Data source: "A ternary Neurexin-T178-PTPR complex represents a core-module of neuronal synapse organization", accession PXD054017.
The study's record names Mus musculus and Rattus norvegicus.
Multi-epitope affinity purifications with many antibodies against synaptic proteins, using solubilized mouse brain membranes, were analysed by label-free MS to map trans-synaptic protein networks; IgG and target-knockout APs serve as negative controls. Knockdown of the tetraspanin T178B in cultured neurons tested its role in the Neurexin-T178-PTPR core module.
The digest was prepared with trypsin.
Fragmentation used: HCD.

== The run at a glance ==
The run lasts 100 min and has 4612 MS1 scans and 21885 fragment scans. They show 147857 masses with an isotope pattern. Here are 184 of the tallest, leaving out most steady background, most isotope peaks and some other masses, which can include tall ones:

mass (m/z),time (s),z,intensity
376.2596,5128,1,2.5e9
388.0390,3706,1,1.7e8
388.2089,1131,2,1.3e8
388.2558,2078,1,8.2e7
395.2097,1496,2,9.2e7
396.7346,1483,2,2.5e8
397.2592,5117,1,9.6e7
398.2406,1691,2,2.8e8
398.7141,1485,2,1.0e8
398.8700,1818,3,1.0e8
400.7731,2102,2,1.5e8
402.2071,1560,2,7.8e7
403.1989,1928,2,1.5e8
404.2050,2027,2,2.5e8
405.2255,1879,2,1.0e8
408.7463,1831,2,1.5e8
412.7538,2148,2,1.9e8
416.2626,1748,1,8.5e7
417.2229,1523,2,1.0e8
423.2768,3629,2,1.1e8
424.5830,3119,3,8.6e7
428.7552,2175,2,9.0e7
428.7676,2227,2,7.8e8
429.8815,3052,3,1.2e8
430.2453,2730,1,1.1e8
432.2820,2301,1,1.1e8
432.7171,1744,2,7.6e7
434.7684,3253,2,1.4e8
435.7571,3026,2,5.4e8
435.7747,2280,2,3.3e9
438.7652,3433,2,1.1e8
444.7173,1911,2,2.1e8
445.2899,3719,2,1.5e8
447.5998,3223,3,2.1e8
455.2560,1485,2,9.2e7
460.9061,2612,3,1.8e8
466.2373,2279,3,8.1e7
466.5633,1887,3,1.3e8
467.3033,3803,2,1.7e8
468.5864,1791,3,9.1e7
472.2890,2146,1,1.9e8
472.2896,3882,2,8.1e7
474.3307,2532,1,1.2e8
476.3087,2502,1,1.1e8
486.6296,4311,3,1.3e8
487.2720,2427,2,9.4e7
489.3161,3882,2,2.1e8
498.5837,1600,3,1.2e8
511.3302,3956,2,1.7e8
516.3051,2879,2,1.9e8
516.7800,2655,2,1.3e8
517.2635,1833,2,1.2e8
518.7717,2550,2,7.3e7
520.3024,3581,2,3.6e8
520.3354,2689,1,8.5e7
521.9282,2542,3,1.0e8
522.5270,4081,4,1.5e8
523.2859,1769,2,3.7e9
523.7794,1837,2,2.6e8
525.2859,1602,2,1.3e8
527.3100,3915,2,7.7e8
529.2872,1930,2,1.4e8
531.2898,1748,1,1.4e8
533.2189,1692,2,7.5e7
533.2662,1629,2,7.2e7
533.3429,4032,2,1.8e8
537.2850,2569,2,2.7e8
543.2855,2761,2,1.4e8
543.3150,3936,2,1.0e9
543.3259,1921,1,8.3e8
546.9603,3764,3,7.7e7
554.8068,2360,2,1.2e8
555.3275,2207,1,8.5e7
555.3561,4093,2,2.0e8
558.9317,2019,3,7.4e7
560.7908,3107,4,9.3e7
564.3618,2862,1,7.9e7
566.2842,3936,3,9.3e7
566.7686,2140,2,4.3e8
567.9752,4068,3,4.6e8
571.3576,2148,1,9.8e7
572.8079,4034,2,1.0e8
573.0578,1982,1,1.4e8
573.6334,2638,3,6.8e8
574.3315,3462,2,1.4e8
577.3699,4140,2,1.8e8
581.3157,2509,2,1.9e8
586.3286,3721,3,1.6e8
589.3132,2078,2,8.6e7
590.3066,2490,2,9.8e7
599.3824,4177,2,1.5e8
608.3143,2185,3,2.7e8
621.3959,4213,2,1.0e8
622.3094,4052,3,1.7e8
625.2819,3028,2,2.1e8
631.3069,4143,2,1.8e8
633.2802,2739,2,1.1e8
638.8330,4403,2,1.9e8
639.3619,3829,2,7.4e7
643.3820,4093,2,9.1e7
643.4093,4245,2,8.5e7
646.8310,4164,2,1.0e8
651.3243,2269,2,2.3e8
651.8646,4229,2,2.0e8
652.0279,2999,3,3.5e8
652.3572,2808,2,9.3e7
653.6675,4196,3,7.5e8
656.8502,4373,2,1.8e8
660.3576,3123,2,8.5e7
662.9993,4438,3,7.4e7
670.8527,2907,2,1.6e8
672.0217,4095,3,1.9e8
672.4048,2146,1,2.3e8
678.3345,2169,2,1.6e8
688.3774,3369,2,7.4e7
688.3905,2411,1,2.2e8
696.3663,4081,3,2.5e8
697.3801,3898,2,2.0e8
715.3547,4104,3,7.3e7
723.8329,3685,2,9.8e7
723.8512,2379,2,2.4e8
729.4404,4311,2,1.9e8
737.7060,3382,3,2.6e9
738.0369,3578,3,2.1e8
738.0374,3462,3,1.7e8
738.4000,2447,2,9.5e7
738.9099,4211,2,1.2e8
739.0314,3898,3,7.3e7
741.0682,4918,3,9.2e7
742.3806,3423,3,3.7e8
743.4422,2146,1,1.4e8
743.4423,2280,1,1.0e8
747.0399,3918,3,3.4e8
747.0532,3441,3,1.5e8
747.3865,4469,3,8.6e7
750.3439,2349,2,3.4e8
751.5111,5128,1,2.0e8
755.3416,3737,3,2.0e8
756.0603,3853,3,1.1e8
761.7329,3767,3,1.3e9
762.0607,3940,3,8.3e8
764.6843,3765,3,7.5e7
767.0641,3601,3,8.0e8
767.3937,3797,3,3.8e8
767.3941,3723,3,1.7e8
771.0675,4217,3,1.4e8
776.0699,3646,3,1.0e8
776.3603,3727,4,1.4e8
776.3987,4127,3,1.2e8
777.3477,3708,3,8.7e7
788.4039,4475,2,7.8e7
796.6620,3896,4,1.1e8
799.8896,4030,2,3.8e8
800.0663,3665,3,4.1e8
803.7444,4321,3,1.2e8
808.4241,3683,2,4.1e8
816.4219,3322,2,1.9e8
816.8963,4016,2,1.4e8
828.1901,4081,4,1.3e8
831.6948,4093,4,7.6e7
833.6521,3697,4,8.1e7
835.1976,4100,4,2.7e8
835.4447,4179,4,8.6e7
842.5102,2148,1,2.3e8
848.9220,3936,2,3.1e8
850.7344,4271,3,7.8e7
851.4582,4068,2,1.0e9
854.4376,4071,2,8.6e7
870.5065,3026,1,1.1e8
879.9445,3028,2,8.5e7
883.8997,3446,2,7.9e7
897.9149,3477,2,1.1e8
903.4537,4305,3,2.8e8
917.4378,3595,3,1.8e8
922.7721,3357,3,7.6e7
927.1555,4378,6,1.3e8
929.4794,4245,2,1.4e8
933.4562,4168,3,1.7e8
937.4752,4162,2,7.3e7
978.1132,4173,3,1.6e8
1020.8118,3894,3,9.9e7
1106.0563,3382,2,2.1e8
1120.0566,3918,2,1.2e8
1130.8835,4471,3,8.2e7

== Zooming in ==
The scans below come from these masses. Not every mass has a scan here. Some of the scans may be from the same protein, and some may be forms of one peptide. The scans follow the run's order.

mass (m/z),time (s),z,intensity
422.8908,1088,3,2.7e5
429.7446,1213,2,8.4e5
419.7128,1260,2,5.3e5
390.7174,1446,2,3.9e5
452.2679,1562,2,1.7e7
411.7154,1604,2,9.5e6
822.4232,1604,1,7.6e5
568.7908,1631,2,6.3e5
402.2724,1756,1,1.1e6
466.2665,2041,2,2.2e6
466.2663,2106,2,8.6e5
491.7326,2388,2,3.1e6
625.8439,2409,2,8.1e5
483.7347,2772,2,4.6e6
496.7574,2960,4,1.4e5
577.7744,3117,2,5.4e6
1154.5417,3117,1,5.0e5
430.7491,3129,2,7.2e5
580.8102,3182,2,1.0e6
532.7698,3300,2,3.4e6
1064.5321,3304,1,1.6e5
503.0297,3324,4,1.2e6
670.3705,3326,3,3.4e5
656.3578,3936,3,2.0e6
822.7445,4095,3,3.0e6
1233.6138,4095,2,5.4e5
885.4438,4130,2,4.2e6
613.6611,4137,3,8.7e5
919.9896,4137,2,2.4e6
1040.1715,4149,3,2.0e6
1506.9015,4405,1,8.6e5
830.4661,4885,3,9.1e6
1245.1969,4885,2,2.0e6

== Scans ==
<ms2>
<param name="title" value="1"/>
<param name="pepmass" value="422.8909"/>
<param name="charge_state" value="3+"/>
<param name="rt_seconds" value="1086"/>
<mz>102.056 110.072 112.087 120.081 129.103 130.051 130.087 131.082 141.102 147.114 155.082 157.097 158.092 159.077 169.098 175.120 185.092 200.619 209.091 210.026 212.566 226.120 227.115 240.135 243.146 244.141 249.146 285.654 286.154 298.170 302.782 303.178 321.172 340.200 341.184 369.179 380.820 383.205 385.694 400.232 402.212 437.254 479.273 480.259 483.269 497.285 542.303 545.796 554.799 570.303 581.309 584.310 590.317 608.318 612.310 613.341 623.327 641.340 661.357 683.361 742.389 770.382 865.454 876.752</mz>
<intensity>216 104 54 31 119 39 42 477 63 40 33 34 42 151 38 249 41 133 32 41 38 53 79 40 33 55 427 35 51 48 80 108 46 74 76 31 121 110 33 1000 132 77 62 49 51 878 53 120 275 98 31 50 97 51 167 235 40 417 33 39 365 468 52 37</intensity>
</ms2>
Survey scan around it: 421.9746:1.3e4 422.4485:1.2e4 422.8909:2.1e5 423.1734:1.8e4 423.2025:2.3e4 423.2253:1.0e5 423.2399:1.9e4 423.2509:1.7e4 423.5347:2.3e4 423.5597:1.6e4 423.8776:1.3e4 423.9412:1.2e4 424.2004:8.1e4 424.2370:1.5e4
Match: SASRPAAEPPGAR (99%)
Matched peaks: 175.12 (y1), 303.18 (y3), 400.23 (y4), 200.62 (y4++), 497.29 (y5), 249.15 (y5++), 865.45 (y9), 554.80 (y11++), 590.32 (y12++), 159.08 (b2), 402.21 (b4), 570.30 (b6), 285.65 (b6++), 641.34 (b7), 321.17 (b7++), 770.38 (b8), 385.69 (b8++), 158.09 (y1-NH3), 286.15 (y3-NH3), 383.21 (y4-NH3), 480.26 (y5-NH3), 608.32 (y6-H2O), 545.80 (y11-H2O++), 581.31 (y12-H2O++), 623.33 (b7-H2O), 131.08 (a2), 542.30 (a6), 613.34 (a7), 742.39 (a8), 141.10 (internal PA-CO), 155.08 (internal PG), 169.10 (internal PA), 226.12 (internal PGA), 240.14 (internal PAA), 244.14 (internal SR), 369.18 (internal PAAE), 102.06 (imm E), 112.09 (imm R-NH3)

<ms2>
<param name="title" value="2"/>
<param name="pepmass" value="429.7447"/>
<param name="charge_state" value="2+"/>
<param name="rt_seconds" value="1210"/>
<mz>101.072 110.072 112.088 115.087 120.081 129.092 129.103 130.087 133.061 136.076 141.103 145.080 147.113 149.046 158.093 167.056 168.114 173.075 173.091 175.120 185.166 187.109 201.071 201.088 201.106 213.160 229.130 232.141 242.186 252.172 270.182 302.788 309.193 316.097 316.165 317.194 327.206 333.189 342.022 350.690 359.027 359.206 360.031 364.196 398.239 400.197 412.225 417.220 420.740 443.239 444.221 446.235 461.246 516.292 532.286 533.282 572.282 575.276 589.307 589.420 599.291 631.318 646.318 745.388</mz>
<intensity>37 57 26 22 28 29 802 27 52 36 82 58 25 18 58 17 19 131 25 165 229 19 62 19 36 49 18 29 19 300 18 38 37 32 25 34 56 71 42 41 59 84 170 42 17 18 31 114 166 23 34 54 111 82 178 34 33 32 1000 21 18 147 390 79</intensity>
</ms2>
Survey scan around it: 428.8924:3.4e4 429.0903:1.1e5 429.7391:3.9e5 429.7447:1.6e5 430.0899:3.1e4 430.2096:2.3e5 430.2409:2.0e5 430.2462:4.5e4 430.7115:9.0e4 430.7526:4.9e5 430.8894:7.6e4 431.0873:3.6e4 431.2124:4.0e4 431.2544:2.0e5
Match: (fo)-LKGAQTGR (90%)
Matched peaks: 175.12 (y1), 232.14 (y2), 333.19 (y3), 461.25 (y4), 532.29 (y5), 589.31 (y6), 359.21 (y7++), 270.18 (b2), 327.21 (b3), 398.24 (b4), 158.09 (y1-NH3), 316.17 (y3-NH3), 443.24 (y4-H2O), 444.22 (y4-NH3), 572.28 (y6-NH3), 350.69 (y7-NH3++), 252.17 (b2-H2O), 309.19 (b3-H2O), 242.19 (a2), 420.74 (precursor-H2O++), 101.07 (imm Q), 112.09 (imm R-NH3)

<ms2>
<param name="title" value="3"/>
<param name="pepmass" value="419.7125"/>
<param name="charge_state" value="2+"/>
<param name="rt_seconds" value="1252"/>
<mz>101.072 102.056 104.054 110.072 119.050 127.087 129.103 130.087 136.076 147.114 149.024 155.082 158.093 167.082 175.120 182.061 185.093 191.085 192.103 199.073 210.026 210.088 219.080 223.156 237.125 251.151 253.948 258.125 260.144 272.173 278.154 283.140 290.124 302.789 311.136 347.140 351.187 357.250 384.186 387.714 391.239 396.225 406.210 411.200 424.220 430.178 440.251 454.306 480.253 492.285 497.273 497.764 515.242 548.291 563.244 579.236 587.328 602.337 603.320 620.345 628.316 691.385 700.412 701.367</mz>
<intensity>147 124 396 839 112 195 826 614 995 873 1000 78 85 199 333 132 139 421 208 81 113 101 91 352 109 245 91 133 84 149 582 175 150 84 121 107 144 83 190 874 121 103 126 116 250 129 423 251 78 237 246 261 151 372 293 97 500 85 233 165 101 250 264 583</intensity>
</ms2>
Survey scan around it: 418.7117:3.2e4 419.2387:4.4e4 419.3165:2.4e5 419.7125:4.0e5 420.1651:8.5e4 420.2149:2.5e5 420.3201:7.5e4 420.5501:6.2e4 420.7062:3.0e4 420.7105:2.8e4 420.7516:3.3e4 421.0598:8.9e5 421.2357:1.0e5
Match: M(ox)AQTIMK (99%)
Matched peaks: 147.11 (y1), 278.15 (y2), 391.24 (y3), 492.29 (y4), 620.35 (y5), 691.39 (y6), 219.08 (b2), 347.14 (b3), 129.10 (y1-H2O), 130.09 (y1-NH3), 260.14 (y2-H2O), 602.34 (y5-H2O), 603.32 (y5-NH3), 155.08 (b2-CH4SO), 283.14 (b3-CH4SO), 430.18 (b4-H2O), 497.27 (b5-CH4SO), 628.32 (b6-CH4SO), 191.09 (a2), 387.71 (precursor-CH4SO++), 411.20 (precursor-NH3++), 101.07 (imm Q), 104.05 (imm M)

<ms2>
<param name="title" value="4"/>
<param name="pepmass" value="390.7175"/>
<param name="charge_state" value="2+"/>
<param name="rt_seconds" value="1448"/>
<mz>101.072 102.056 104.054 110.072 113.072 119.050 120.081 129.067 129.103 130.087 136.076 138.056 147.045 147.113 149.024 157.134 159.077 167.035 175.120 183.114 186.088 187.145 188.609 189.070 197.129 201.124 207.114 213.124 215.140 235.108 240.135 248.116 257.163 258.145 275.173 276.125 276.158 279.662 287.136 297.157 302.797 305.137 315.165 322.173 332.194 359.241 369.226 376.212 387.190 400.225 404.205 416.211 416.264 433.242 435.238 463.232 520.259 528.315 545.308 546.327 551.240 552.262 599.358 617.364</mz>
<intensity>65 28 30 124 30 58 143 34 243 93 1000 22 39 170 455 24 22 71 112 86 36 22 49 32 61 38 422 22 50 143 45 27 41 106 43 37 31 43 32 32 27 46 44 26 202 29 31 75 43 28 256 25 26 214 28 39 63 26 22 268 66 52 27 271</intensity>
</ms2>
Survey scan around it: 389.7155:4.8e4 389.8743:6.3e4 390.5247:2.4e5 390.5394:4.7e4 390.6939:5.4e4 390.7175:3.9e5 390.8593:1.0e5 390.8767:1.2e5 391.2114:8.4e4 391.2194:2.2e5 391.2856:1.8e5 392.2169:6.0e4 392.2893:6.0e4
Match: YALTGQK (99%)
Matched peaks: 147.11 (y1), 275.17 (y2), 332.19 (y3), 433.24 (y4), 546.33 (y5), 617.36 (y6), 235.11 (b2), 129.10 (y1-H2O), 130.09 (y1-NH3), 257.16 (y2-H2O), 258.15 (y2-NH3), 315.17 (y3-NH3), 416.21 (y4-NH3), 528.32 (y5-H2O), 599.36 (y6-H2O), 207.11 (a2), 159.08 (internal TG), 186.09 (internal GQ), 187.15 (internal LT-CO), 197.13 (internal LT-H2O), 215.14 (internal LT), 287.14 (internal TGQ), 101.07 (imm Q), 136.08 (imm Y)

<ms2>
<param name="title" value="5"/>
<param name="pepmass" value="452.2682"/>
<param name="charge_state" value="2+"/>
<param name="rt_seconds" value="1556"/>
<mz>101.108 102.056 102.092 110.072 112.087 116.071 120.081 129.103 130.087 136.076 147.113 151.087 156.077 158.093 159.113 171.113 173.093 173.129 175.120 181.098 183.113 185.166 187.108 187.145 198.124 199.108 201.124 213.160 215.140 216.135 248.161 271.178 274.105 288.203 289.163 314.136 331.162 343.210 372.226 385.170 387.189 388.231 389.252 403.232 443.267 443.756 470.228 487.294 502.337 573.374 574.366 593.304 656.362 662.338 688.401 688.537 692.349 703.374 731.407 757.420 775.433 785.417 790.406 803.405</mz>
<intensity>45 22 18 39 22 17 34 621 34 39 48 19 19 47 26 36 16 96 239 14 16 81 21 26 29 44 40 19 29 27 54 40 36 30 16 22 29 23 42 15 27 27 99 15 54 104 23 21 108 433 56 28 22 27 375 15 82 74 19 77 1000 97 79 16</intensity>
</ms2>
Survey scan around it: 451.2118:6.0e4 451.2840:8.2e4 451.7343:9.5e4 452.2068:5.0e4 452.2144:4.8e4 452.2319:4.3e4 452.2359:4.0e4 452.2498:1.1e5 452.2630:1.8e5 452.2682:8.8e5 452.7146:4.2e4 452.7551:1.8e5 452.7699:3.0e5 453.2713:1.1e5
Match: KSDALTLR (99%)
Matched peaks: 175.12 (y1), 288.20 (y2), 389.25 (y3), 502.34 (y4), 573.37 (y5), 688.40 (y6), 775.43 (y7), 216.14 (b2), 331.16 (b3), 158.09 (y1-NH3), 271.18 (y2-NH3), 372.23 (y3-NH3), 757.42 (y7-H2O), 198.12 (b2-H2O), 199.11 (b2-NH3), 314.14 (b3-NH3), 385.17 (b4-NH3), 101.11 (a1), 443.27 (precursor-H2O++), 443.76 (precursor-NH3++), 187.15 (internal LT-CO), 215.14 (internal LT), 274.11 (internal SDA), 387.19 (internal SDAL), 112.09 (imm R-NH3)

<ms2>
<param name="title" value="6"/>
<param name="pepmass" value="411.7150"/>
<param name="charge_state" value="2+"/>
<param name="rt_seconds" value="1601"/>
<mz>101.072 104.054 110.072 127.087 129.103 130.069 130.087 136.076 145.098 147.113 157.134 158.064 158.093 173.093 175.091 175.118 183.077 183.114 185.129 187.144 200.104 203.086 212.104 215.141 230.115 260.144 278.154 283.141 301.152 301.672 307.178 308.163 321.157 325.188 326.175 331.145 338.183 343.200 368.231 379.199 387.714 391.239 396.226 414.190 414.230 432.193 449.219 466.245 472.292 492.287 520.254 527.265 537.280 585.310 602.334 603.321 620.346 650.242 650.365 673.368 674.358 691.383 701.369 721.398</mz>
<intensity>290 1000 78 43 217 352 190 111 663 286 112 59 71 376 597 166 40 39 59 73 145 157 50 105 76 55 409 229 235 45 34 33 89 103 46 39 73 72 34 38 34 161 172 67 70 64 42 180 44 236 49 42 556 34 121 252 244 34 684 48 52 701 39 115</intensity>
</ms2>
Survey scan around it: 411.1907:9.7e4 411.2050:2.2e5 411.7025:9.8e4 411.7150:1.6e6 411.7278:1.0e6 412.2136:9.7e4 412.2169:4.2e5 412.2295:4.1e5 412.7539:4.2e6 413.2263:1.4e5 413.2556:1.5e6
Against scan 3, the neutral mass is about 16.00 Da lighter. The peaks in common include that scan's y1, y2, y3, y4, y5 and y6. Moved by the same mass: scan 3's b2 to 203.09, b3 to 331.15.
Match: MAQTIMK (99%)
Matched peaks: 147.11 (y1), 278.15 (y2), 391.24 (y3), 492.29 (y4), 620.35 (y5), 691.38 (y6), 203.09 (b2), 331.15 (b3), 432.19 (b4), 129.10 (y1-H2O), 130.09 (y1-NH3), 260.14 (y2-H2O), 602.33 (y5-H2O), 603.32 (y5-NH3), 301.67 (y5-H2O++), 673.37 (y6-H2O), 674.36 (y6-NH3), 527.27 (b5-H2O), 175.09 (a2), 187.14 (internal TI-CO), 200.10 (internal AQ), 212.10 (internal QT-H2O), 215.14 (internal TI), 230.12 (internal QT), 283.14 (internal AQT-H2O), 301.15 (internal AQT), 325.19 (internal QTI-H2O), 343.20 (internal QTI), 101.07 (imm Q), 104.05 (imm M)

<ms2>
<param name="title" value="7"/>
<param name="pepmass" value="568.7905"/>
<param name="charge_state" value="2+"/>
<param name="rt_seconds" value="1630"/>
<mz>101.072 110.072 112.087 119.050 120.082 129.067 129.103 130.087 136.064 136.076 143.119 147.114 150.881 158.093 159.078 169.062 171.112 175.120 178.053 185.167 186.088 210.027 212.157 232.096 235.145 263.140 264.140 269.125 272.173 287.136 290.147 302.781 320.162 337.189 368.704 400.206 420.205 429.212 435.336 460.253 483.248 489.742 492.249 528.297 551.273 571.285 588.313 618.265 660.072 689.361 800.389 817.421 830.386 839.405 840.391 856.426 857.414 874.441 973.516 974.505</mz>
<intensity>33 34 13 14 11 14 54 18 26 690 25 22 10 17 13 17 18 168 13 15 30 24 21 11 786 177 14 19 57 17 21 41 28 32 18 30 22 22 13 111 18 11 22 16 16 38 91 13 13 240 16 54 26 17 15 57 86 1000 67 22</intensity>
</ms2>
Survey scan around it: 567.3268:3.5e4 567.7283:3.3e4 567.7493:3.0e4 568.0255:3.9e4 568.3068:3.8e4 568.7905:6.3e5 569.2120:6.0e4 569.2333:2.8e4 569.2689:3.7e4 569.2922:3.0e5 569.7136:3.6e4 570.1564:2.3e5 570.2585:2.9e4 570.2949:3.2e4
Match: YVGQTQGLDR (99%)
Matched peaks: 175.12 (y1), 290.15 (y2), 460.25 (y4), 588.31 (y5), 689.36 (y6), 817.42 (y7), 874.44 (y8), 973.52 (y9), 263.14 (b2), 320.16 (b3), 158.09 (y1-NH3), 571.29 (y5-NH3), 800.39 (y7-NH3), 400.21 (y7-H2O++), 856.43 (y8-H2O), 857.41 (y8-NH3), 429.21 (y8-NH3++), 235.15 (a2), 143.12 (internal GL-CO), 171.11 (internal GL), 186.09 (internal GQ), 269.13 (internal GQT-H2O), 287.14 (internal GQT), 101.07 (imm Q), 112.09 (imm R-NH3), 136.08 (imm Y)

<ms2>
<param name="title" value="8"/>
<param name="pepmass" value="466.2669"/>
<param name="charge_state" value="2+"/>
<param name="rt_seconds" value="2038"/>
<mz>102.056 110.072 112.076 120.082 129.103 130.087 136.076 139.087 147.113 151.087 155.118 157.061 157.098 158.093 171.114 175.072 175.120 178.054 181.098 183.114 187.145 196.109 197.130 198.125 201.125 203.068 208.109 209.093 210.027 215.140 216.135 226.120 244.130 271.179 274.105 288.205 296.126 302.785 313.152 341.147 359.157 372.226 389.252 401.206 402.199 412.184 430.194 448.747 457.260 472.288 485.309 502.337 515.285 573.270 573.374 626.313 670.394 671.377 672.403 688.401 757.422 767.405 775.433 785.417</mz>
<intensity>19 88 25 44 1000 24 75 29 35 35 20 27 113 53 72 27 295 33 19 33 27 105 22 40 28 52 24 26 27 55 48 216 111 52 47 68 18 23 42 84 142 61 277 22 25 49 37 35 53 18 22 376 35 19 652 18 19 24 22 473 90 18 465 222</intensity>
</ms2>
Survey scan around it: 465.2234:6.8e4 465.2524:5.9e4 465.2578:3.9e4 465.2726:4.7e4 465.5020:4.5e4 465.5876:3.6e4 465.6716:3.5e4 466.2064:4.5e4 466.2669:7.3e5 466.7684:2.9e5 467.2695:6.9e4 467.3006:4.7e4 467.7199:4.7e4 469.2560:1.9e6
Against scan 5, the neutral mass is about 28.00 Da heavier. Shared peaks include scan 5's y1, y2, y3, y4, y5, y6 and y7. Shifted by that mass: scan 5's b2 to 244.13, b3 to 359.16.
Match: (fo)-KSDALTLR (85%) / K(fo)SDALTLR (5%)
Matched peaks, taking the likeliest candidate: 175.12 (y1), 288.21 (y2), 389.25 (y3), 502.34 (y4), 573.37 (y5), 688.40 (y6), 775.43 (y7), 157.10 (b1), 244.13 (b2), 359.16 (b3), 430.19 (b4), 158.09 (y1-NH3), 271.18 (y2-NH3), 372.23 (y3-NH3), 485.31 (y4-NH3), 670.39 (y6-H2O), 671.38 (y6-NH3), 226.12 (b2-H2O), 341.15 (b3-H2O), 412.18 (b4-H2O), 626.31 (b6-H2O), 129.10 (a1), 216.14 (a2), 402.20 (a4), 457.26 (precursor-H2O++), 175.07 (internal SD-CO), 187.15 (internal LT-CO), 197.13 (internal LT-H2O), 203.07 (internal SD), 215.14 (internal LT), 274.11 (internal SDA), 401.21 (internal DALT)

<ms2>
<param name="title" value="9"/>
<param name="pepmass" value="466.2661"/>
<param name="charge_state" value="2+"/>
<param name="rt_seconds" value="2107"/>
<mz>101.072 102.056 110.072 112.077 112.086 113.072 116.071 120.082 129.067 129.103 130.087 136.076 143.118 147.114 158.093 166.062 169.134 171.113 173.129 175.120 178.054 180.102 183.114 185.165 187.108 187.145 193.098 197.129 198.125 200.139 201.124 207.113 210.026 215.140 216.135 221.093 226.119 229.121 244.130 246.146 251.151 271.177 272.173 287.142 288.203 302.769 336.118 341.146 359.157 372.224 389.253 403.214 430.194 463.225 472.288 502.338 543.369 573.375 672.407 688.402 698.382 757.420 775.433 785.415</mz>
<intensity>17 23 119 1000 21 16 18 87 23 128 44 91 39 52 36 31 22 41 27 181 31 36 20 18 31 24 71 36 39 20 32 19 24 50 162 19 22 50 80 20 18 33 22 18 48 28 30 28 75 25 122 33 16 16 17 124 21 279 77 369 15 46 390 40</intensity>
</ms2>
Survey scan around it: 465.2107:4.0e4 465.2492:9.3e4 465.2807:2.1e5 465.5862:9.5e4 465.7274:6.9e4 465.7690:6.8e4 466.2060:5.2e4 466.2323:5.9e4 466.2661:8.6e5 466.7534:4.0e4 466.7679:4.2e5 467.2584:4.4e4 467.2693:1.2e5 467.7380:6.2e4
The same precursor as scan 8. Shared peaks include scan 8's b4, y1, y2, y3, y4, y5, y6 and y7.
Match: (fo)-KSDALTLR (65%) / K(fo)SDALTLR (20%)
Matched peaks, taking the likeliest candidate: 175.12 (y1), 288.20 (y2), 389.25 (y3), 502.34 (y4), 573.38 (y5), 688.40 (y6), 775.43 (y7), 244.13 (b2), 359.16 (b3), 430.19 (b4), 757.42 (b7), 158.09 (y1-NH3), 271.18 (y2-NH3), 372.22 (y3-NH3), 226.12 (b2-H2O), 341.15 (b3-H2O), 129.10 (a1), 216.14 (a2), 187.15 (internal LT-CO), 197.13 (internal LT-H2O), 215.14 (internal LT)

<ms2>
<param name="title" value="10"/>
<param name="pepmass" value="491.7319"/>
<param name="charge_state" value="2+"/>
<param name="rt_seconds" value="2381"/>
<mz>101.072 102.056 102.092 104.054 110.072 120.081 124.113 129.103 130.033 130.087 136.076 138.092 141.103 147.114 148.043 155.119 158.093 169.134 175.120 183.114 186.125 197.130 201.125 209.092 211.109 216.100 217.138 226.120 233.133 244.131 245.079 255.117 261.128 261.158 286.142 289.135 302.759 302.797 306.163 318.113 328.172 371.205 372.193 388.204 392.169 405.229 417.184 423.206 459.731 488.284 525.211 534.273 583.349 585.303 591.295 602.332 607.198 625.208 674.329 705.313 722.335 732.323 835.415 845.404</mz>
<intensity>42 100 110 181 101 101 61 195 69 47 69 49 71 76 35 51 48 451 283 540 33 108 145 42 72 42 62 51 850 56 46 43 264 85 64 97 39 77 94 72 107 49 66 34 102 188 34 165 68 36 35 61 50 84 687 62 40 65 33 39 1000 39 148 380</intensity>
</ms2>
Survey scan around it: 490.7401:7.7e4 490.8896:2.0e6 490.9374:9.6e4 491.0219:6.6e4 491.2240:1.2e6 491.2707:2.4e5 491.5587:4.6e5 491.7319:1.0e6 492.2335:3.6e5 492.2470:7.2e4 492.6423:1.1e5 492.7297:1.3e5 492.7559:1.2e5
Match: M(ox)LMGEVMR (99%)
Matched peaks: 175.12 (y1), 306.16 (y2), 405.23 (y3), 534.27 (y4), 591.30 (y5), 722.34 (y6), 835.42 (y7), 261.13 (b2), 392.17 (b3), 158.09 (y1-NH3), 289.14 (y2-NH3), 388.20 (y3-NH3), 705.31 (y6-NH3), 197.13 (b2-CH4SO), 328.17 (b3-CH4SO), 233.13 (a2), 459.73 (precursor-CH4SO++), 286.14 (internal GEV), 318.11 (internal MGE), 417.18 (internal MGEV), 102.06 (imm E), 104.05 (imm M)

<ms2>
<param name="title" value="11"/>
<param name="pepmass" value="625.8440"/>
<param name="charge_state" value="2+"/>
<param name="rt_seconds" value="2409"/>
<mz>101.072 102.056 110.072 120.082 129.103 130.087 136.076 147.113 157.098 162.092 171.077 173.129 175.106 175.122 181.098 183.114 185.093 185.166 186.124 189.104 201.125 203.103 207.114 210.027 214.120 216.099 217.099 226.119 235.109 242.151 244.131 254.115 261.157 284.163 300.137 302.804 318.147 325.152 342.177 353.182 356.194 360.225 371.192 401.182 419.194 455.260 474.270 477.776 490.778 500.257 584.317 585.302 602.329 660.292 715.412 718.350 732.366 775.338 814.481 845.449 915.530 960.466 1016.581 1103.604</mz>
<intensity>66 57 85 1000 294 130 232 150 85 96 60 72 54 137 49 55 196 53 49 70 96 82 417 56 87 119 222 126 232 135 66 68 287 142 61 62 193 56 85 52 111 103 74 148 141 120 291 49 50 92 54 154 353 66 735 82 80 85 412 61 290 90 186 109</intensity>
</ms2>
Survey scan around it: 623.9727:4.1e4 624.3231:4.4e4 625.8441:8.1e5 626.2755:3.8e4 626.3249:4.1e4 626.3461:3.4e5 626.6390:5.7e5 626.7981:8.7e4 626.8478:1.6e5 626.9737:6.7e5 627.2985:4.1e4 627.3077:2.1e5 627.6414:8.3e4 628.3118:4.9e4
Match: FSTTVIQNVNK (99%)
Matched peaks: 147.11 (y1), 261.16 (y2), 360.23 (y3), 474.27 (y4), 602.33 (y5), 715.41 (y6), 814.48 (y7), 915.53 (y8), 1016.58 (y9), 1103.60 (y10), 235.11 (b2), 129.10 (y1-H2O), 130.09 (y1-NH3), 244.13 (y2-NH3), 585.30 (y5-NH3), 217.10 (b2-H2O), 318.15 (b3-H2O), 419.19 (b4-H2O), 207.11 (a2), 173.13 (internal TV-CO), 183.11 (internal TV-H2O), 185.09 (internal TT-H2O), 186.12 (internal NV-CO), 201.13 (internal TV), 203.10 (internal TT), 214.12 (internal NV), 242.15 (internal IQ), 342.18 (internal QNV), 356.19 (internal IQN), 455.26 (internal VIQN), 101.07 (imm Q), 120.08 (imm F)

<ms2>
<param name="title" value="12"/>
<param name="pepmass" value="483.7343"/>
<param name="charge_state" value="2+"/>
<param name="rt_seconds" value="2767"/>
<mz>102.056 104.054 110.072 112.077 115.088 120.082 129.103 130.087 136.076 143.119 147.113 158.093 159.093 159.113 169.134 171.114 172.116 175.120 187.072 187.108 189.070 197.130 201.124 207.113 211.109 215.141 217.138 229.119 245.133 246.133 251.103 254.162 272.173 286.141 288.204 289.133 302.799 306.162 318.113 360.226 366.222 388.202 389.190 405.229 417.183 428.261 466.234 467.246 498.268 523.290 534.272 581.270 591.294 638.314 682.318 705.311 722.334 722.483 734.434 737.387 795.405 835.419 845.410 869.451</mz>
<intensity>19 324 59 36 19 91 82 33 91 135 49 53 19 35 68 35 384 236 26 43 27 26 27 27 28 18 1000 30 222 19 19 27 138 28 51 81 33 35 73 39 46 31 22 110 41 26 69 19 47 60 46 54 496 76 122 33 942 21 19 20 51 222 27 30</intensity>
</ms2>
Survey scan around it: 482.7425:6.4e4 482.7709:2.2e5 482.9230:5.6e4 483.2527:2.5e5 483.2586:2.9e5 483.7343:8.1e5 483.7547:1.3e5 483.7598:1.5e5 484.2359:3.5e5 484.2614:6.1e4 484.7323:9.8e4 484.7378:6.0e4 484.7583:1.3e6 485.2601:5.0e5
Compared with scan 10, this peptide measures about 16.00 Da lighter. Recurring here: that scan's y1, y2, y3, y4, y5, y6 and y7. Moved by the same mass: scan 10's b2 to 245.13.
Match: MLMGEVMR (99%)
Matched peaks: 175.12 (y1), 306.16 (y2), 405.23 (y3), 534.27 (y4), 591.29 (y5), 722.33 (y6), 835.42 (y7), 245.13 (b2), 158.09 (y1-NH3), 289.13 (y2-NH3), 388.20 (y3-NH3), 705.31 (y6-NH3), 217.14 (a2), 187.07 (internal GE), 189.07 (internal MG), 201.12 (internal EV-CO), 211.11 (internal EV-H2O), 229.12 (internal EV), 286.14 (internal GEV), 318.11 (internal MGE), 417.18 (internal MGEV), 102.06 (imm E), 104.05 (imm M)

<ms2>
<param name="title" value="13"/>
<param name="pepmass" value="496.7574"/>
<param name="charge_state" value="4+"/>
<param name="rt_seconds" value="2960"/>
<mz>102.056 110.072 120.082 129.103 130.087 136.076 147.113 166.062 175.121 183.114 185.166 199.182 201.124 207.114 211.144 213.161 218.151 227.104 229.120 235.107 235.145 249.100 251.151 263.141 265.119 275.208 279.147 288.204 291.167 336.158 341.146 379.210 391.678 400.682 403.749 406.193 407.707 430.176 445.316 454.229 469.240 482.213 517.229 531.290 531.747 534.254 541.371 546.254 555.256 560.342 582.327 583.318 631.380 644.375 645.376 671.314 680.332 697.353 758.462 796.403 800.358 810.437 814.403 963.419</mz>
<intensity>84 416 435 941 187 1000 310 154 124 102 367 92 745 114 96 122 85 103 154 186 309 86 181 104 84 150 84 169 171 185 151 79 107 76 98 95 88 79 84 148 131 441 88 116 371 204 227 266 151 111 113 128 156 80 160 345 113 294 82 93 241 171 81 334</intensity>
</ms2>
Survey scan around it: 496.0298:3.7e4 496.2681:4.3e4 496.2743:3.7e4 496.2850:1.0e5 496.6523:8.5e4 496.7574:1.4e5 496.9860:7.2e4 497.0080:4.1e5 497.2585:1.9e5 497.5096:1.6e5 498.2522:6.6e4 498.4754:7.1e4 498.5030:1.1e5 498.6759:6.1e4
Match: (fo)-HLNLEYHSSMIADAVKK (65%) / HLNLEYHS(fo)SMIADAVKK (5%) / HLNLEYHSS(fo)MIADAVKK (5%)
Matched peaks, taking the likeliest candidate: 147.11 (y1), 275.21 (y2), 445.32 (y4), 560.34 (y5), 631.38 (y6), 166.06 (b1), 279.15 (b2), 555.26 (b9++), 129.10 (y1-H2O), 130.09 (y1-NH3), 546.25 (b9-H2O++), 251.15 (a2), 430.18 (internal EYH), 102.06 (imm E), 110.07 (imm H), 136.08 (imm Y)

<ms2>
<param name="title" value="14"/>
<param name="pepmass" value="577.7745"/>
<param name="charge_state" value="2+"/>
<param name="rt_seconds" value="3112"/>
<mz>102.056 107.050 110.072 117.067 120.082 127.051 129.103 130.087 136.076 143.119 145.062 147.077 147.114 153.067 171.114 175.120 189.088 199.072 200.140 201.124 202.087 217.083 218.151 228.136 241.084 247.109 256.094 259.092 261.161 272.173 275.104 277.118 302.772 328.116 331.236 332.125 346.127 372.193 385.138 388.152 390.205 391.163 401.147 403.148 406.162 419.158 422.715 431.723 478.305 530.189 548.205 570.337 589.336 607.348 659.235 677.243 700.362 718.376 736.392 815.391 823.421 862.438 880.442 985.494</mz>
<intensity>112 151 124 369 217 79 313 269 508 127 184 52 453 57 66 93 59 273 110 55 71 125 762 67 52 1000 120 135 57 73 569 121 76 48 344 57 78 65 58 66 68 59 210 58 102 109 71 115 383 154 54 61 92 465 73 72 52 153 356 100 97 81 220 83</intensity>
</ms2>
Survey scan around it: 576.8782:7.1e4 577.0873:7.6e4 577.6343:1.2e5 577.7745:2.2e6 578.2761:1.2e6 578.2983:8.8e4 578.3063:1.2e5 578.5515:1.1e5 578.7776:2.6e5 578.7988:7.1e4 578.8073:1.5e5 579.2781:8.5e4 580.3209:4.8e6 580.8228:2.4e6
Match: (pyro)-QYGSEEFLAK (99%)
Matched peaks: 147.11 (y1), 218.15 (y2), 331.24 (y3), 478.31 (y4), 607.35 (y5), 736.39 (y6), 823.42 (y7), 880.44 (y8), 275.10 (b2), 332.13 (b3), 419.16 (b4), 548.21 (b5), 677.24 (b6), 129.10 (y1-H2O), 130.09 (y1-NH3), 200.14 (y2-H2O), 201.12 (y2-NH3), 589.34 (y5-H2O), 718.38 (y6-H2O), 862.44 (y8-H2O), 431.72 (y8-H2O++), 401.15 (b4-H2O), 530.19 (b5-H2O), 659.24 (b6-H2O), 247.11 (a2), 391.16 (a4), 117.07 (internal GS-CO), 127.05 (internal GS-H2O), 145.06 (internal GS), 189.09 (internal SE-CO), 199.07 (internal SE-H2O), 217.08 (internal SE), 241.08 (internal EE-H2O), 259.09 (internal EE), 261.16 (internal FL), 277.12 (internal EF), 328.12 (internal SEE-H2O), 346.13 (internal SEE), 372.19 (internal EFL-H2O), 388.15 (internal EEF-H2O), 390.21 (internal EFL), 403.15 (internal GSEE), 406.16 (internal EEF), 102.06 (imm E), 120.08 (imm F), 136.08 (imm Y)

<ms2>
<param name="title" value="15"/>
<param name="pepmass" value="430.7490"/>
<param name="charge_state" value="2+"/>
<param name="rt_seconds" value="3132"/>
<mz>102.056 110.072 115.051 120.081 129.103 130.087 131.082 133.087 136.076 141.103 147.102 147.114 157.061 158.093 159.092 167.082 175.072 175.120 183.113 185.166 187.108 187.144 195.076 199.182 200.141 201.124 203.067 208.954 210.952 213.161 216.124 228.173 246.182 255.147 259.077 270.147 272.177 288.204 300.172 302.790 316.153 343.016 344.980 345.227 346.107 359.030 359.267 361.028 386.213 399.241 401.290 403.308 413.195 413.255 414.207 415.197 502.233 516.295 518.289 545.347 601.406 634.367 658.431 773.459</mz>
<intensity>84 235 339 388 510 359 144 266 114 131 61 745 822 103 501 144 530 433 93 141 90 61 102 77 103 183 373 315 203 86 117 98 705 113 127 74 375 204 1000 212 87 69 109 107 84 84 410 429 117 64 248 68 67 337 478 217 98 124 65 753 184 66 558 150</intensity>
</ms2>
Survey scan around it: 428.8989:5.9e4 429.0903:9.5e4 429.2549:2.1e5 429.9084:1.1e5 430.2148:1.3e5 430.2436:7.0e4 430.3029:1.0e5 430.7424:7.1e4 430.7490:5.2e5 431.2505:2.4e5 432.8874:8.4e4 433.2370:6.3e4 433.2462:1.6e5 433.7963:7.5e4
Match: SDIWLVK (99%)
Matched peaks: 147.11 (y1), 246.18 (y2), 359.27 (y3), 545.35 (y4), 658.43 (y5), 773.46 (y6), 203.07 (b2), 316.15 (b3), 502.23 (b4), 129.10 (y1-H2O), 130.09 (y1-NH3), 228.17 (y2-H2O), 175.07 (a2), 399.24 (internal WLV), 413.26 (internal IWL), 415.20 (internal DIW), 159.09 (imm W)

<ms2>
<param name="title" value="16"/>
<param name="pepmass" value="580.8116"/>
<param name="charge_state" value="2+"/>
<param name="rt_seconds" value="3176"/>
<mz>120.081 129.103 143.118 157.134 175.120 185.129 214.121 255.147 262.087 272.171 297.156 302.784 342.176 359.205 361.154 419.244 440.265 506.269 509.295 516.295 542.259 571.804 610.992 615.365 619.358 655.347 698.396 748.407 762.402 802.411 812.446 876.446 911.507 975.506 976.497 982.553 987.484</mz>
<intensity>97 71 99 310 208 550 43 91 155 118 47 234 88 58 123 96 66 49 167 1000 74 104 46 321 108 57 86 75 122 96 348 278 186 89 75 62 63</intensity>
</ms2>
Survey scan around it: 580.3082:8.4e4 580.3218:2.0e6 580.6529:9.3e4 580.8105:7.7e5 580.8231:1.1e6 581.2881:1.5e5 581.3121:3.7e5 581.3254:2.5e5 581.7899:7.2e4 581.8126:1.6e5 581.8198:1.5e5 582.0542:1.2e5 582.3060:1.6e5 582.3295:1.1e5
Match: (fo)-DRIEIFPSR (80%)
Matched peaks: 175.12 (y1), 359.21 (y3), 506.27 (y4), 619.36 (y5), 748.41 (y6), 509.30 (y8++), 542.26 (b4), 655.35 (b5), 802.41 (b6), 342.18 (y3-NH3), 571.80 (precursor-H2O++), 120.08 (imm F)

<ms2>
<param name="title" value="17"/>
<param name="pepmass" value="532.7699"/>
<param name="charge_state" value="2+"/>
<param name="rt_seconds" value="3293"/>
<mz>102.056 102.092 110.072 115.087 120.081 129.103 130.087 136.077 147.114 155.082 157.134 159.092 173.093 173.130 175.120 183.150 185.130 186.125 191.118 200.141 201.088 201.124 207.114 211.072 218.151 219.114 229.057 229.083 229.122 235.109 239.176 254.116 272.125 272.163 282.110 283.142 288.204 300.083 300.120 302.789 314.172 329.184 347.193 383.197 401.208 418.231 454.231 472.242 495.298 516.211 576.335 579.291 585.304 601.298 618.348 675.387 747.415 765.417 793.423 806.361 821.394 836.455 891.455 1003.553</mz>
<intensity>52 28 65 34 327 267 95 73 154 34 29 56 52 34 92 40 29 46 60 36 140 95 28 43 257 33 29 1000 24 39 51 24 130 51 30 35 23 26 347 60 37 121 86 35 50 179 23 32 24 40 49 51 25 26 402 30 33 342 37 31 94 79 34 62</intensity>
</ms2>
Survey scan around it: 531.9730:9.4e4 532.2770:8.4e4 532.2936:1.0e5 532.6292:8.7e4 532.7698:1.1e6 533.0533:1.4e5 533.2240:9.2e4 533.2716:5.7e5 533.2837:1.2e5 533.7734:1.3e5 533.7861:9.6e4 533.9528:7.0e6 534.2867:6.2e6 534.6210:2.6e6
Match: (fo)-EAAFSLAEAK (85%)
Matched peaks: 147.11 (y1), 218.15 (y2), 347.19 (y3), 418.23 (y4), 618.35 (y6), 765.42 (y7), 836.46 (y8), 229.08 (b2), 300.12 (b3), 129.10 (y1-H2O), 130.09 (y1-NH3), 200.14 (y2-H2O), 201.12 (y2-NH3), 329.18 (y3-H2O), 401.21 (y4-NH3), 211.07 (b2-H2O), 282.11 (b3-H2O), 516.21 (b5-H2O), 201.09 (a2), 272.13 (a3), 157.13 (internal LA-CO), 185.13 (internal LA), 191.12 (internal AF-CO), 207.11 (internal FS-CO), 219.11 (internal AF), 235.11 (internal FS), 272.16 (internal SLA), 314.17 (internal LAE), 102.06 (imm E), 120.08 (imm F)

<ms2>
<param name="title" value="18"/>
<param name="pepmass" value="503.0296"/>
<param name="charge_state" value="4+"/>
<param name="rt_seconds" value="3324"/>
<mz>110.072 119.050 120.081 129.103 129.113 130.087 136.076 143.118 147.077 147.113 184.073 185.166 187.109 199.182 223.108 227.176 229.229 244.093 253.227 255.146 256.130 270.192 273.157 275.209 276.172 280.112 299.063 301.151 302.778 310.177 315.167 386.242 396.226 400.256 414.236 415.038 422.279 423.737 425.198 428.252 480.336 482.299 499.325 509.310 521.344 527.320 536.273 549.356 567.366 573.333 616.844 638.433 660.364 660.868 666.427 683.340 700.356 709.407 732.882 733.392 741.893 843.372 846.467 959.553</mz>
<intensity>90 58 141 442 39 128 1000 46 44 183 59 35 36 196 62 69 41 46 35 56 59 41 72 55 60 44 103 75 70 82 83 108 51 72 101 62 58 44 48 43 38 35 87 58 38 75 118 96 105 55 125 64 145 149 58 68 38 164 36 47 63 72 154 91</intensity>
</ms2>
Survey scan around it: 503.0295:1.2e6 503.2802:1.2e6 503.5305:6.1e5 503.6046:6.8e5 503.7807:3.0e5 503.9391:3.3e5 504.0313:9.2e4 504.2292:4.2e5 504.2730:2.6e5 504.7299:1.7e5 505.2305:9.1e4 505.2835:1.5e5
Match: ILGSGVYSSSVLHGMVFKK (99%)
Matched peaks: 147.11 (y1), 275.21 (y2), 422.28 (y3), 521.34 (y4), 709.41 (y6), 846.47 (y7), 423.74 (y7++), 959.55 (y8), 573.33 (y10++), 616.84 (y11++), 660.36 (y12++), 741.89 (y13++), 227.18 (b2), 428.25 (b5), 527.32 (b6), 129.10 (y1-H2O), 130.09 (y1-NH3), 732.88 (y13-H2O++), 509.31 (b6-H2O), 199.18 (a2), 400.26 (a5), 499.33 (a6), 187.11 (internal SV), 276.17 (internal FK), 301.15 (internal GSGV), 315.17 (internal LGSG), 425.20 (internal HGMV), 110.07 (imm H), 120.08 (imm F), 136.08 (imm Y), 660.87 (y12++ isotope)
Further peaks fit a co-eluting peptide: RIPLSVC(cam)FPEYK [z=3] - 270.19 (b2), 310.18 (y2), 536.27 (y4), 567.37 (b5), 666.43 (b6), 683.34 (y5), 843.37 (y6)

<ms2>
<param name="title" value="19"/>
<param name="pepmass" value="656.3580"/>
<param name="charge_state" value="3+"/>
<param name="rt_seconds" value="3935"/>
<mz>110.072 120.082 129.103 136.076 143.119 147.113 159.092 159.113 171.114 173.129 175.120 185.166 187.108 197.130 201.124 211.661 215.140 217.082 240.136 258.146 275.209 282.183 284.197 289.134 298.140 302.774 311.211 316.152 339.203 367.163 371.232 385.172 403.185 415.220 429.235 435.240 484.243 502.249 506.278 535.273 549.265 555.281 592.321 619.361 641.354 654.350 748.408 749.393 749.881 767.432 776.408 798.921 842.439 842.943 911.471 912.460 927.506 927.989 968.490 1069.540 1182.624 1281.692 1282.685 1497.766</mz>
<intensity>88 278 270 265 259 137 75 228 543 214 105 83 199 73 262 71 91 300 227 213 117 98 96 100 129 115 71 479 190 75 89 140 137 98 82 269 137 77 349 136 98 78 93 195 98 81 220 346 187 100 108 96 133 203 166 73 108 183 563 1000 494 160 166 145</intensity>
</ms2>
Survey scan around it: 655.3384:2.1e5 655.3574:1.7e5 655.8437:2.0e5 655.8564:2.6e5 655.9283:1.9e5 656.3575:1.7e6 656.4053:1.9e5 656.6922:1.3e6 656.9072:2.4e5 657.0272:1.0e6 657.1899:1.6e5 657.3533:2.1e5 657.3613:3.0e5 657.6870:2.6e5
Match: IGLSVSEVITGYEIAC(cam)KK (99%)
Matched peaks: 147.11 (y1), 275.21 (y2), 435.24 (y3), 506.28 (y4), 619.36 (y5), 748.41 (y6), 911.47 (y7), 968.49 (y8), 1069.54 (y9), 535.27 (y9++), 1182.62 (y10), 1281.69 (y11), 641.35 (y11++), 1497.77 (y13), 749.39 (y13++), 798.92 (y14++), 842.44 (y15++), 171.11 (b2), 284.20 (b3), 371.23 (b4), 129.10 (y1-H2O), 767.43 (b8-H2O), 143.12 (a2), 159.11 (internal SV-CO), 173.13 (internal LS-CO), 187.11 (internal SV), 197.13 (internal IT-H2O), 201.12 (internal LS), 215.14 (internal IT), 217.08 (internal SE), 240.14 (internal GLS-H2O), 258.15 (internal GLS), 289.13 (internal C(cam)K), 298.14 (internal VSE-H2O), 316.15 (internal VSE), 403.19 (internal SVSE), 415.22 (internal VSEV), 429.24 (internal SEVI), 136.08 (imm Y), 842.94 (y15++ isotope), 1282.69 (y11 isotope)

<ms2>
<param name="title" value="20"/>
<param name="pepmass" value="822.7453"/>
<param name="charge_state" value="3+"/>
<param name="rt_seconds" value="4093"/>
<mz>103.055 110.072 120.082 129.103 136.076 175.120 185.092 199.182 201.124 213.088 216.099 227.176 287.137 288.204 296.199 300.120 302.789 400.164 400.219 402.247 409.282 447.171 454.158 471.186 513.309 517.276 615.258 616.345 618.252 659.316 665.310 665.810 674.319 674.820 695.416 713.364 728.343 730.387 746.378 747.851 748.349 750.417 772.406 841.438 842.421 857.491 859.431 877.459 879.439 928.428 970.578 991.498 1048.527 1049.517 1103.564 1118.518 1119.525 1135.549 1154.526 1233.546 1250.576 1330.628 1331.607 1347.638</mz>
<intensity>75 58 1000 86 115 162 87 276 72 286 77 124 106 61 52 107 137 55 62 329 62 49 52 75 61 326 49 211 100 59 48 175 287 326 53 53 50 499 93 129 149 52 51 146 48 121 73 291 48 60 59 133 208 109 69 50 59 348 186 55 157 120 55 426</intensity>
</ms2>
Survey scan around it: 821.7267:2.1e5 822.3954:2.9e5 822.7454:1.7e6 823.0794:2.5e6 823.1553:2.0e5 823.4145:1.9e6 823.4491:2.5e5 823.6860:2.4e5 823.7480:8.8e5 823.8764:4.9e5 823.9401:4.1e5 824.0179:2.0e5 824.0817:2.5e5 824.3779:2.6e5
Match: LISQAC(cam)VSIFPDSGNFNVDNIR (99%)
Matched peaks: 175.12 (y1), 288.20 (y2), 402.25 (y3), 517.28 (y4), 616.35 (y5), 730.39 (y6), 877.46 (y7), 991.50 (y8), 1048.53 (y9), 1135.55 (y10), 1250.58 (y11), 1347.64 (y12), 674.32 (y12++), 747.85 (y13++), 227.18 (b2), 513.31 (b5), 772.41 (b7), 859.43 (b8), 713.36 (y6-NH3), 1118.52 (y10-NH3), 1233.55 (y11-NH3), 1330.63 (y12-NH3), 665.31 (y12-H2O++), 665.81 (y12-NH3++), 296.20 (b3-H2O), 841.44 (b8-H2O), 842.42 (b8-NH3), 199.18 (a2), 185.09 (internal PD-CO), 201.12 (internal IS), 213.09 (internal PD), 216.10 (internal SQ), 287.14 (internal SQA), 300.12 (internal PDS), 400.22 (internal ISQA), 471.19 (internal PDSGN), 618.25 (internal PDSGNF), 120.08 (imm F), 674.82 (y12++ isotope), 748.35 (y13++ isotope), 1119.53 (y10-NH3 isotope)

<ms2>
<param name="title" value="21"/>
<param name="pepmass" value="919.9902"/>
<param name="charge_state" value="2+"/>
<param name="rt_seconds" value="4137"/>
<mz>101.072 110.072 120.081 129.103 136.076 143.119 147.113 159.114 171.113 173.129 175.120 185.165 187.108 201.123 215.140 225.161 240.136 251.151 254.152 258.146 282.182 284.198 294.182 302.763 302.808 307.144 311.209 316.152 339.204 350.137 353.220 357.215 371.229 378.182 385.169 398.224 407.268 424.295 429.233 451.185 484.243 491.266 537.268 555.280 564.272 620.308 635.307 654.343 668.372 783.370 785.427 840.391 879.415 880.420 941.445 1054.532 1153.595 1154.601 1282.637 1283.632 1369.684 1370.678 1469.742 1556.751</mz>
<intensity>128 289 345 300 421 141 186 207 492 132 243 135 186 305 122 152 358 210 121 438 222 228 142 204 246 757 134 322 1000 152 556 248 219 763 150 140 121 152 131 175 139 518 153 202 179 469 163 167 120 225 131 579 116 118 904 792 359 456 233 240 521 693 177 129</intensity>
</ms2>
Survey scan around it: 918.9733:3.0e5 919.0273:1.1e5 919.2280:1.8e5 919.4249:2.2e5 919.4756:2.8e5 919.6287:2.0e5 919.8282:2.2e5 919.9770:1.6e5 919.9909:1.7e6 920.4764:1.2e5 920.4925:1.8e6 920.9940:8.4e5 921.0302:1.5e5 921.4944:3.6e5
Compared with scan 19, this peptide measures about 128.09 Da lighter. Shared peaks include scan 19's b2, b3, b4 and y1. Moved by the same mass: that scan's y4 to 378.18 (y3 here), y5 to 491.27 (y4 here), y6 to 620.31 (y5 here), y7 to 783.37 (y6 here), y8 to 840.39 (y7 here).
Match: IGLSVSEVITGYEIAC(cam)K (99%)
Matched peaks: 147.11 (y1), 307.14 (y2), 378.18 (y3), 491.27 (y4), 620.31 (y5), 783.37 (y6), 840.39 (y7), 941.45 (y8), 1054.53 (y9), 1153.60 (y10), 1282.64 (y11), 1369.68 (y12), 171.11 (b2), 284.20 (b3), 371.23 (b4), 129.10 (y1-H2O), 353.22 (b4-H2O), 143.12 (a2), 159.11 (internal SV-CO), 173.13 (internal LS-CO), 187.11 (internal SV), 201.12 (internal LS), 215.14 (internal IT), 240.14 (internal GLS-H2O), 258.15 (internal GLS), 316.15 (internal VSE), 350.14 (internal GYE), 357.22 (internal GLSV), 429.23 (internal SEVI), 451.19 (internal TGYE), 136.08 (imm Y), 1154.60 (y10 isotope), 1283.63 (y11 isotope), 1370.68 (y12 isotope)

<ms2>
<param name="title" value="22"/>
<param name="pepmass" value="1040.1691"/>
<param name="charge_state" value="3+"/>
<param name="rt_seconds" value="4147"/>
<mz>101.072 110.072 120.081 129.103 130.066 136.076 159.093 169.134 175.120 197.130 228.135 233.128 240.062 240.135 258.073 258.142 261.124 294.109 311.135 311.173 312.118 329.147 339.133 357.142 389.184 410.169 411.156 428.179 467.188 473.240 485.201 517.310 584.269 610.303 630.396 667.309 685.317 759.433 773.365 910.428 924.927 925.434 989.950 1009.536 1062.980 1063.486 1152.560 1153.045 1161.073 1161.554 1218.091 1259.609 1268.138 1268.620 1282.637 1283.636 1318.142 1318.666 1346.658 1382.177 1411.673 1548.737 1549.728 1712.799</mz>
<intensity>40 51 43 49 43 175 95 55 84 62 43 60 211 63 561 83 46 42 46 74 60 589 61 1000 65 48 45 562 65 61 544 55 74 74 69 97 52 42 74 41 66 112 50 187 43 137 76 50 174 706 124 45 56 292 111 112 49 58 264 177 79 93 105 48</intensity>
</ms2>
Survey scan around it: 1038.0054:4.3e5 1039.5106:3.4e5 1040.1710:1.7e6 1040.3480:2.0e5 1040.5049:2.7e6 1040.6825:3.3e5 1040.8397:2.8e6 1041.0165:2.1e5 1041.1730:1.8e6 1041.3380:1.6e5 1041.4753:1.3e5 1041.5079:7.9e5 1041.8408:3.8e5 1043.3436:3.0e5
Match: (fo)-DNVAGVTLPVFEHYHEGTDSYELTGLAR (90%)
Matched peaks: 175.12 (y1), 517.31 (y5), 630.40 (y6), 759.43 (y7), 1009.54 (y9), 1282.64 (y12), 1411.67 (y13), 1548.74 (y14), 924.93 (y16++), 1062.98 (y18++), 258.07 (b2), 357.14 (b3), 428.18 (b4), 485.20 (b5), 584.27 (b6), 685.32 (b7), 1259.61 (y22-NH3++), 240.06 (b2-H2O), 339.13 (b3-H2O), 410.17 (b4-H2O), 411.16 (b4-NH3), 467.19 (b5-H2O), 667.31 (b7-H2O), 910.43 (b16-NH3++), 329.15 (a3), 169.13 (internal PV-CO), 197.13 (internal PV), 228.14 (internal VAG), 473.24 (internal PVFE), 610.30 (internal PVFEH), 773.37 (internal PVFEHY), 110.07 (imm H), 120.08 (imm F), 136.08 (imm Y), 925.43 (y16++ isotope), 1283.64 (y12 isotope), 1549.73 (y14 isotope)

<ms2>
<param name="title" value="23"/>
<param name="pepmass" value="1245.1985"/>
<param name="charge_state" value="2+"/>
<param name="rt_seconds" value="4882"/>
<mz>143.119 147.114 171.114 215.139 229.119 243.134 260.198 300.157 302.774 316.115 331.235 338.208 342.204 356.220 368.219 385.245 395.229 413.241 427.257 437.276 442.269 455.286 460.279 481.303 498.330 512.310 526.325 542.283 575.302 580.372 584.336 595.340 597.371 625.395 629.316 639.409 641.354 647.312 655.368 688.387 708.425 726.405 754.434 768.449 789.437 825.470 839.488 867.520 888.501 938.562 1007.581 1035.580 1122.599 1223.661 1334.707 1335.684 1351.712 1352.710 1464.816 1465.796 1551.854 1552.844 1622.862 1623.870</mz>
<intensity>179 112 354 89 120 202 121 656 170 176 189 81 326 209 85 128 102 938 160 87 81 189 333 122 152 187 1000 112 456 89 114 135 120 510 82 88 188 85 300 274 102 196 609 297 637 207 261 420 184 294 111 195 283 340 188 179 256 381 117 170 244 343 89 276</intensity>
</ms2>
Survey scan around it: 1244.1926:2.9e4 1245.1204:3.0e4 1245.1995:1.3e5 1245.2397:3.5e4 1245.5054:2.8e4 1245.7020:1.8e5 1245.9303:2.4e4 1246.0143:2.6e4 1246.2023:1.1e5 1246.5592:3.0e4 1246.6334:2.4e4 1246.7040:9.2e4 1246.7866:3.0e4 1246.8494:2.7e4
Match: AVELLVELASLQTSFVTLDEAIK (99%)
Matched peaks: 147.11 (y1), 260.20 (y2), 331.24 (y3), 460.28 (y4), 575.30 (y5), 688.39 (y6), 789.44 (y7), 888.50 (y8), 1035.58 (y9), 1122.60 (y10), 1223.66 (y11), 1351.71 (y12), 1464.82 (y13), 1551.85 (y14), 1622.86 (y15), 171.11 (b2), 300.16 (b3), 413.24 (b4), 526.33 (b5), 625.40 (b6), 754.43 (b7), 867.52 (b8), 938.56 (b9), 442.27 (y4-H2O), 1334.71 (y12-NH3), 395.23 (b4-H2O), 1007.58 (b10-H2O), 143.12 (a2), 385.25 (a4), 498.33 (a5), 215.14 (internal TL), 229.12 (internal VE), 243.13 (internal EL), 316.12 (internal DEA), 338.21 (internal ELL-H2O), 342.20 (internal VEL), 356.22 (internal ELL), 455.29 (internal VELL), 1352.71 (y12 isotope)

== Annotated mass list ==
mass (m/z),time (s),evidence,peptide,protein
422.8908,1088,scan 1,SASRPAAEPPGAR,Fam171a2
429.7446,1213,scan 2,(fo)-LKGAQTGR,Atp6v1d
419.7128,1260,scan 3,M(ox)AQTIMK,Atp6v1d
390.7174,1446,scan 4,YALTGQK,Mmp24 (or a close relative)
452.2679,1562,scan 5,KSDALTLR,Atp6v1d
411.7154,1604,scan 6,MAQTIMK,Atp6v1d
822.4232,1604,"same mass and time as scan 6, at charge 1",MAQTIMK,Atp6v1d
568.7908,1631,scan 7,YVGQTQGLDR,Spata2
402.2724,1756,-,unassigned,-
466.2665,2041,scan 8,(fo)-KSDALTLR (site uncertain),Atp6v1d
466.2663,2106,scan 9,(fo)-KSDALTLR (site uncertain),Atp6v1d
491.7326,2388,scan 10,M(ox)LMGEVMR,Atp6v1d
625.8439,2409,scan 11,FSTTVIQNVNK,Atp6v1d
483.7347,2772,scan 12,MLMGEVMR,Atp6v1d
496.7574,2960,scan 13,(fo)-HLNLEYHSSMIADAVKK (uncertain),"Idh3B, if the peptide is right"
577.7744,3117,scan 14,(pyro)-QYGSEEFLAK,Cct8
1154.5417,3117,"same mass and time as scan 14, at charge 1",(pyro)-QYGSEEFLAK,Cct8
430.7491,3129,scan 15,SDIWLVK,Spata2
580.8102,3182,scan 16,(fo)-DRIEIFPSR (uncertain),"Atp6v1d, if the peptide is right"
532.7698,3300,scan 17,(fo)-EAAFSLAEAK,Atp6v1d
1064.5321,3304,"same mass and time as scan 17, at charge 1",(fo)-EAAFSLAEAK,Atp6v1d
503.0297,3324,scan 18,ILGSGVYSSSVLHGMVFKK,Cct8
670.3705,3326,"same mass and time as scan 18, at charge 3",ILGSGVYSSSVLHGMVFKK,Cct8
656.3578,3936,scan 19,IGLSVSEVITGYEIAC(cam)KK,Cct8
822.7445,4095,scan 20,LISQAC(cam)VSIFPDSGNFNVDNIR,Cct8
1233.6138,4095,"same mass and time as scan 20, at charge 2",LISQAC(cam)VSIFPDSGNFNVDNIR,Cct8
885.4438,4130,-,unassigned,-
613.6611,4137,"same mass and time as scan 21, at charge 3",IGLSVSEVITGYEIAC(cam)K,Cct8
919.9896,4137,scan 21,IGLSVSEVITGYEIAC(cam)K,Cct8
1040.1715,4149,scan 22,(fo)-DNVAGVTLPVFEHYHEGTDSYELTGLAR,Atp6v1d
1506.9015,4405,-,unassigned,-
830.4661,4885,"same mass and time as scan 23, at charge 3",AVELLVELASLQTSFVTLDEAIK,Atp6v1d
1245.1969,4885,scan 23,AVELLVELASLQTSFVTLDEAIK,Atp6v1d

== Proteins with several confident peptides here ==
- Scans 2, 3, 5, 6, 8, 9, 10, 11, 12, 17, 22 and 23: 8 peptides of V-type proton ATPase subunit D (Atp6v1d, P57746, Mus musculus). These scans cover residues 14-20, 23-30, 36-43, 56-73, 79-89, 99-126 and 141-163 of its 247 residues. Scan 16 may belong here too.
- Scans 7 and 15: 2 peptides of Spermatogenesis-associated protein 2 (Spata2, Q66HP6, Rattus norvegicus). These scans cover residues 348-354 and 424-433 of its 511 residues.
- Scans 14, 18, 19, 20 and 21: 5 peptides of T-complex protein 1 subunit theta (Cct8, D4ACB8, Rattus norvegicus). These scans cover residues 121-138, 172-203 and 207-225 of its 548 residues.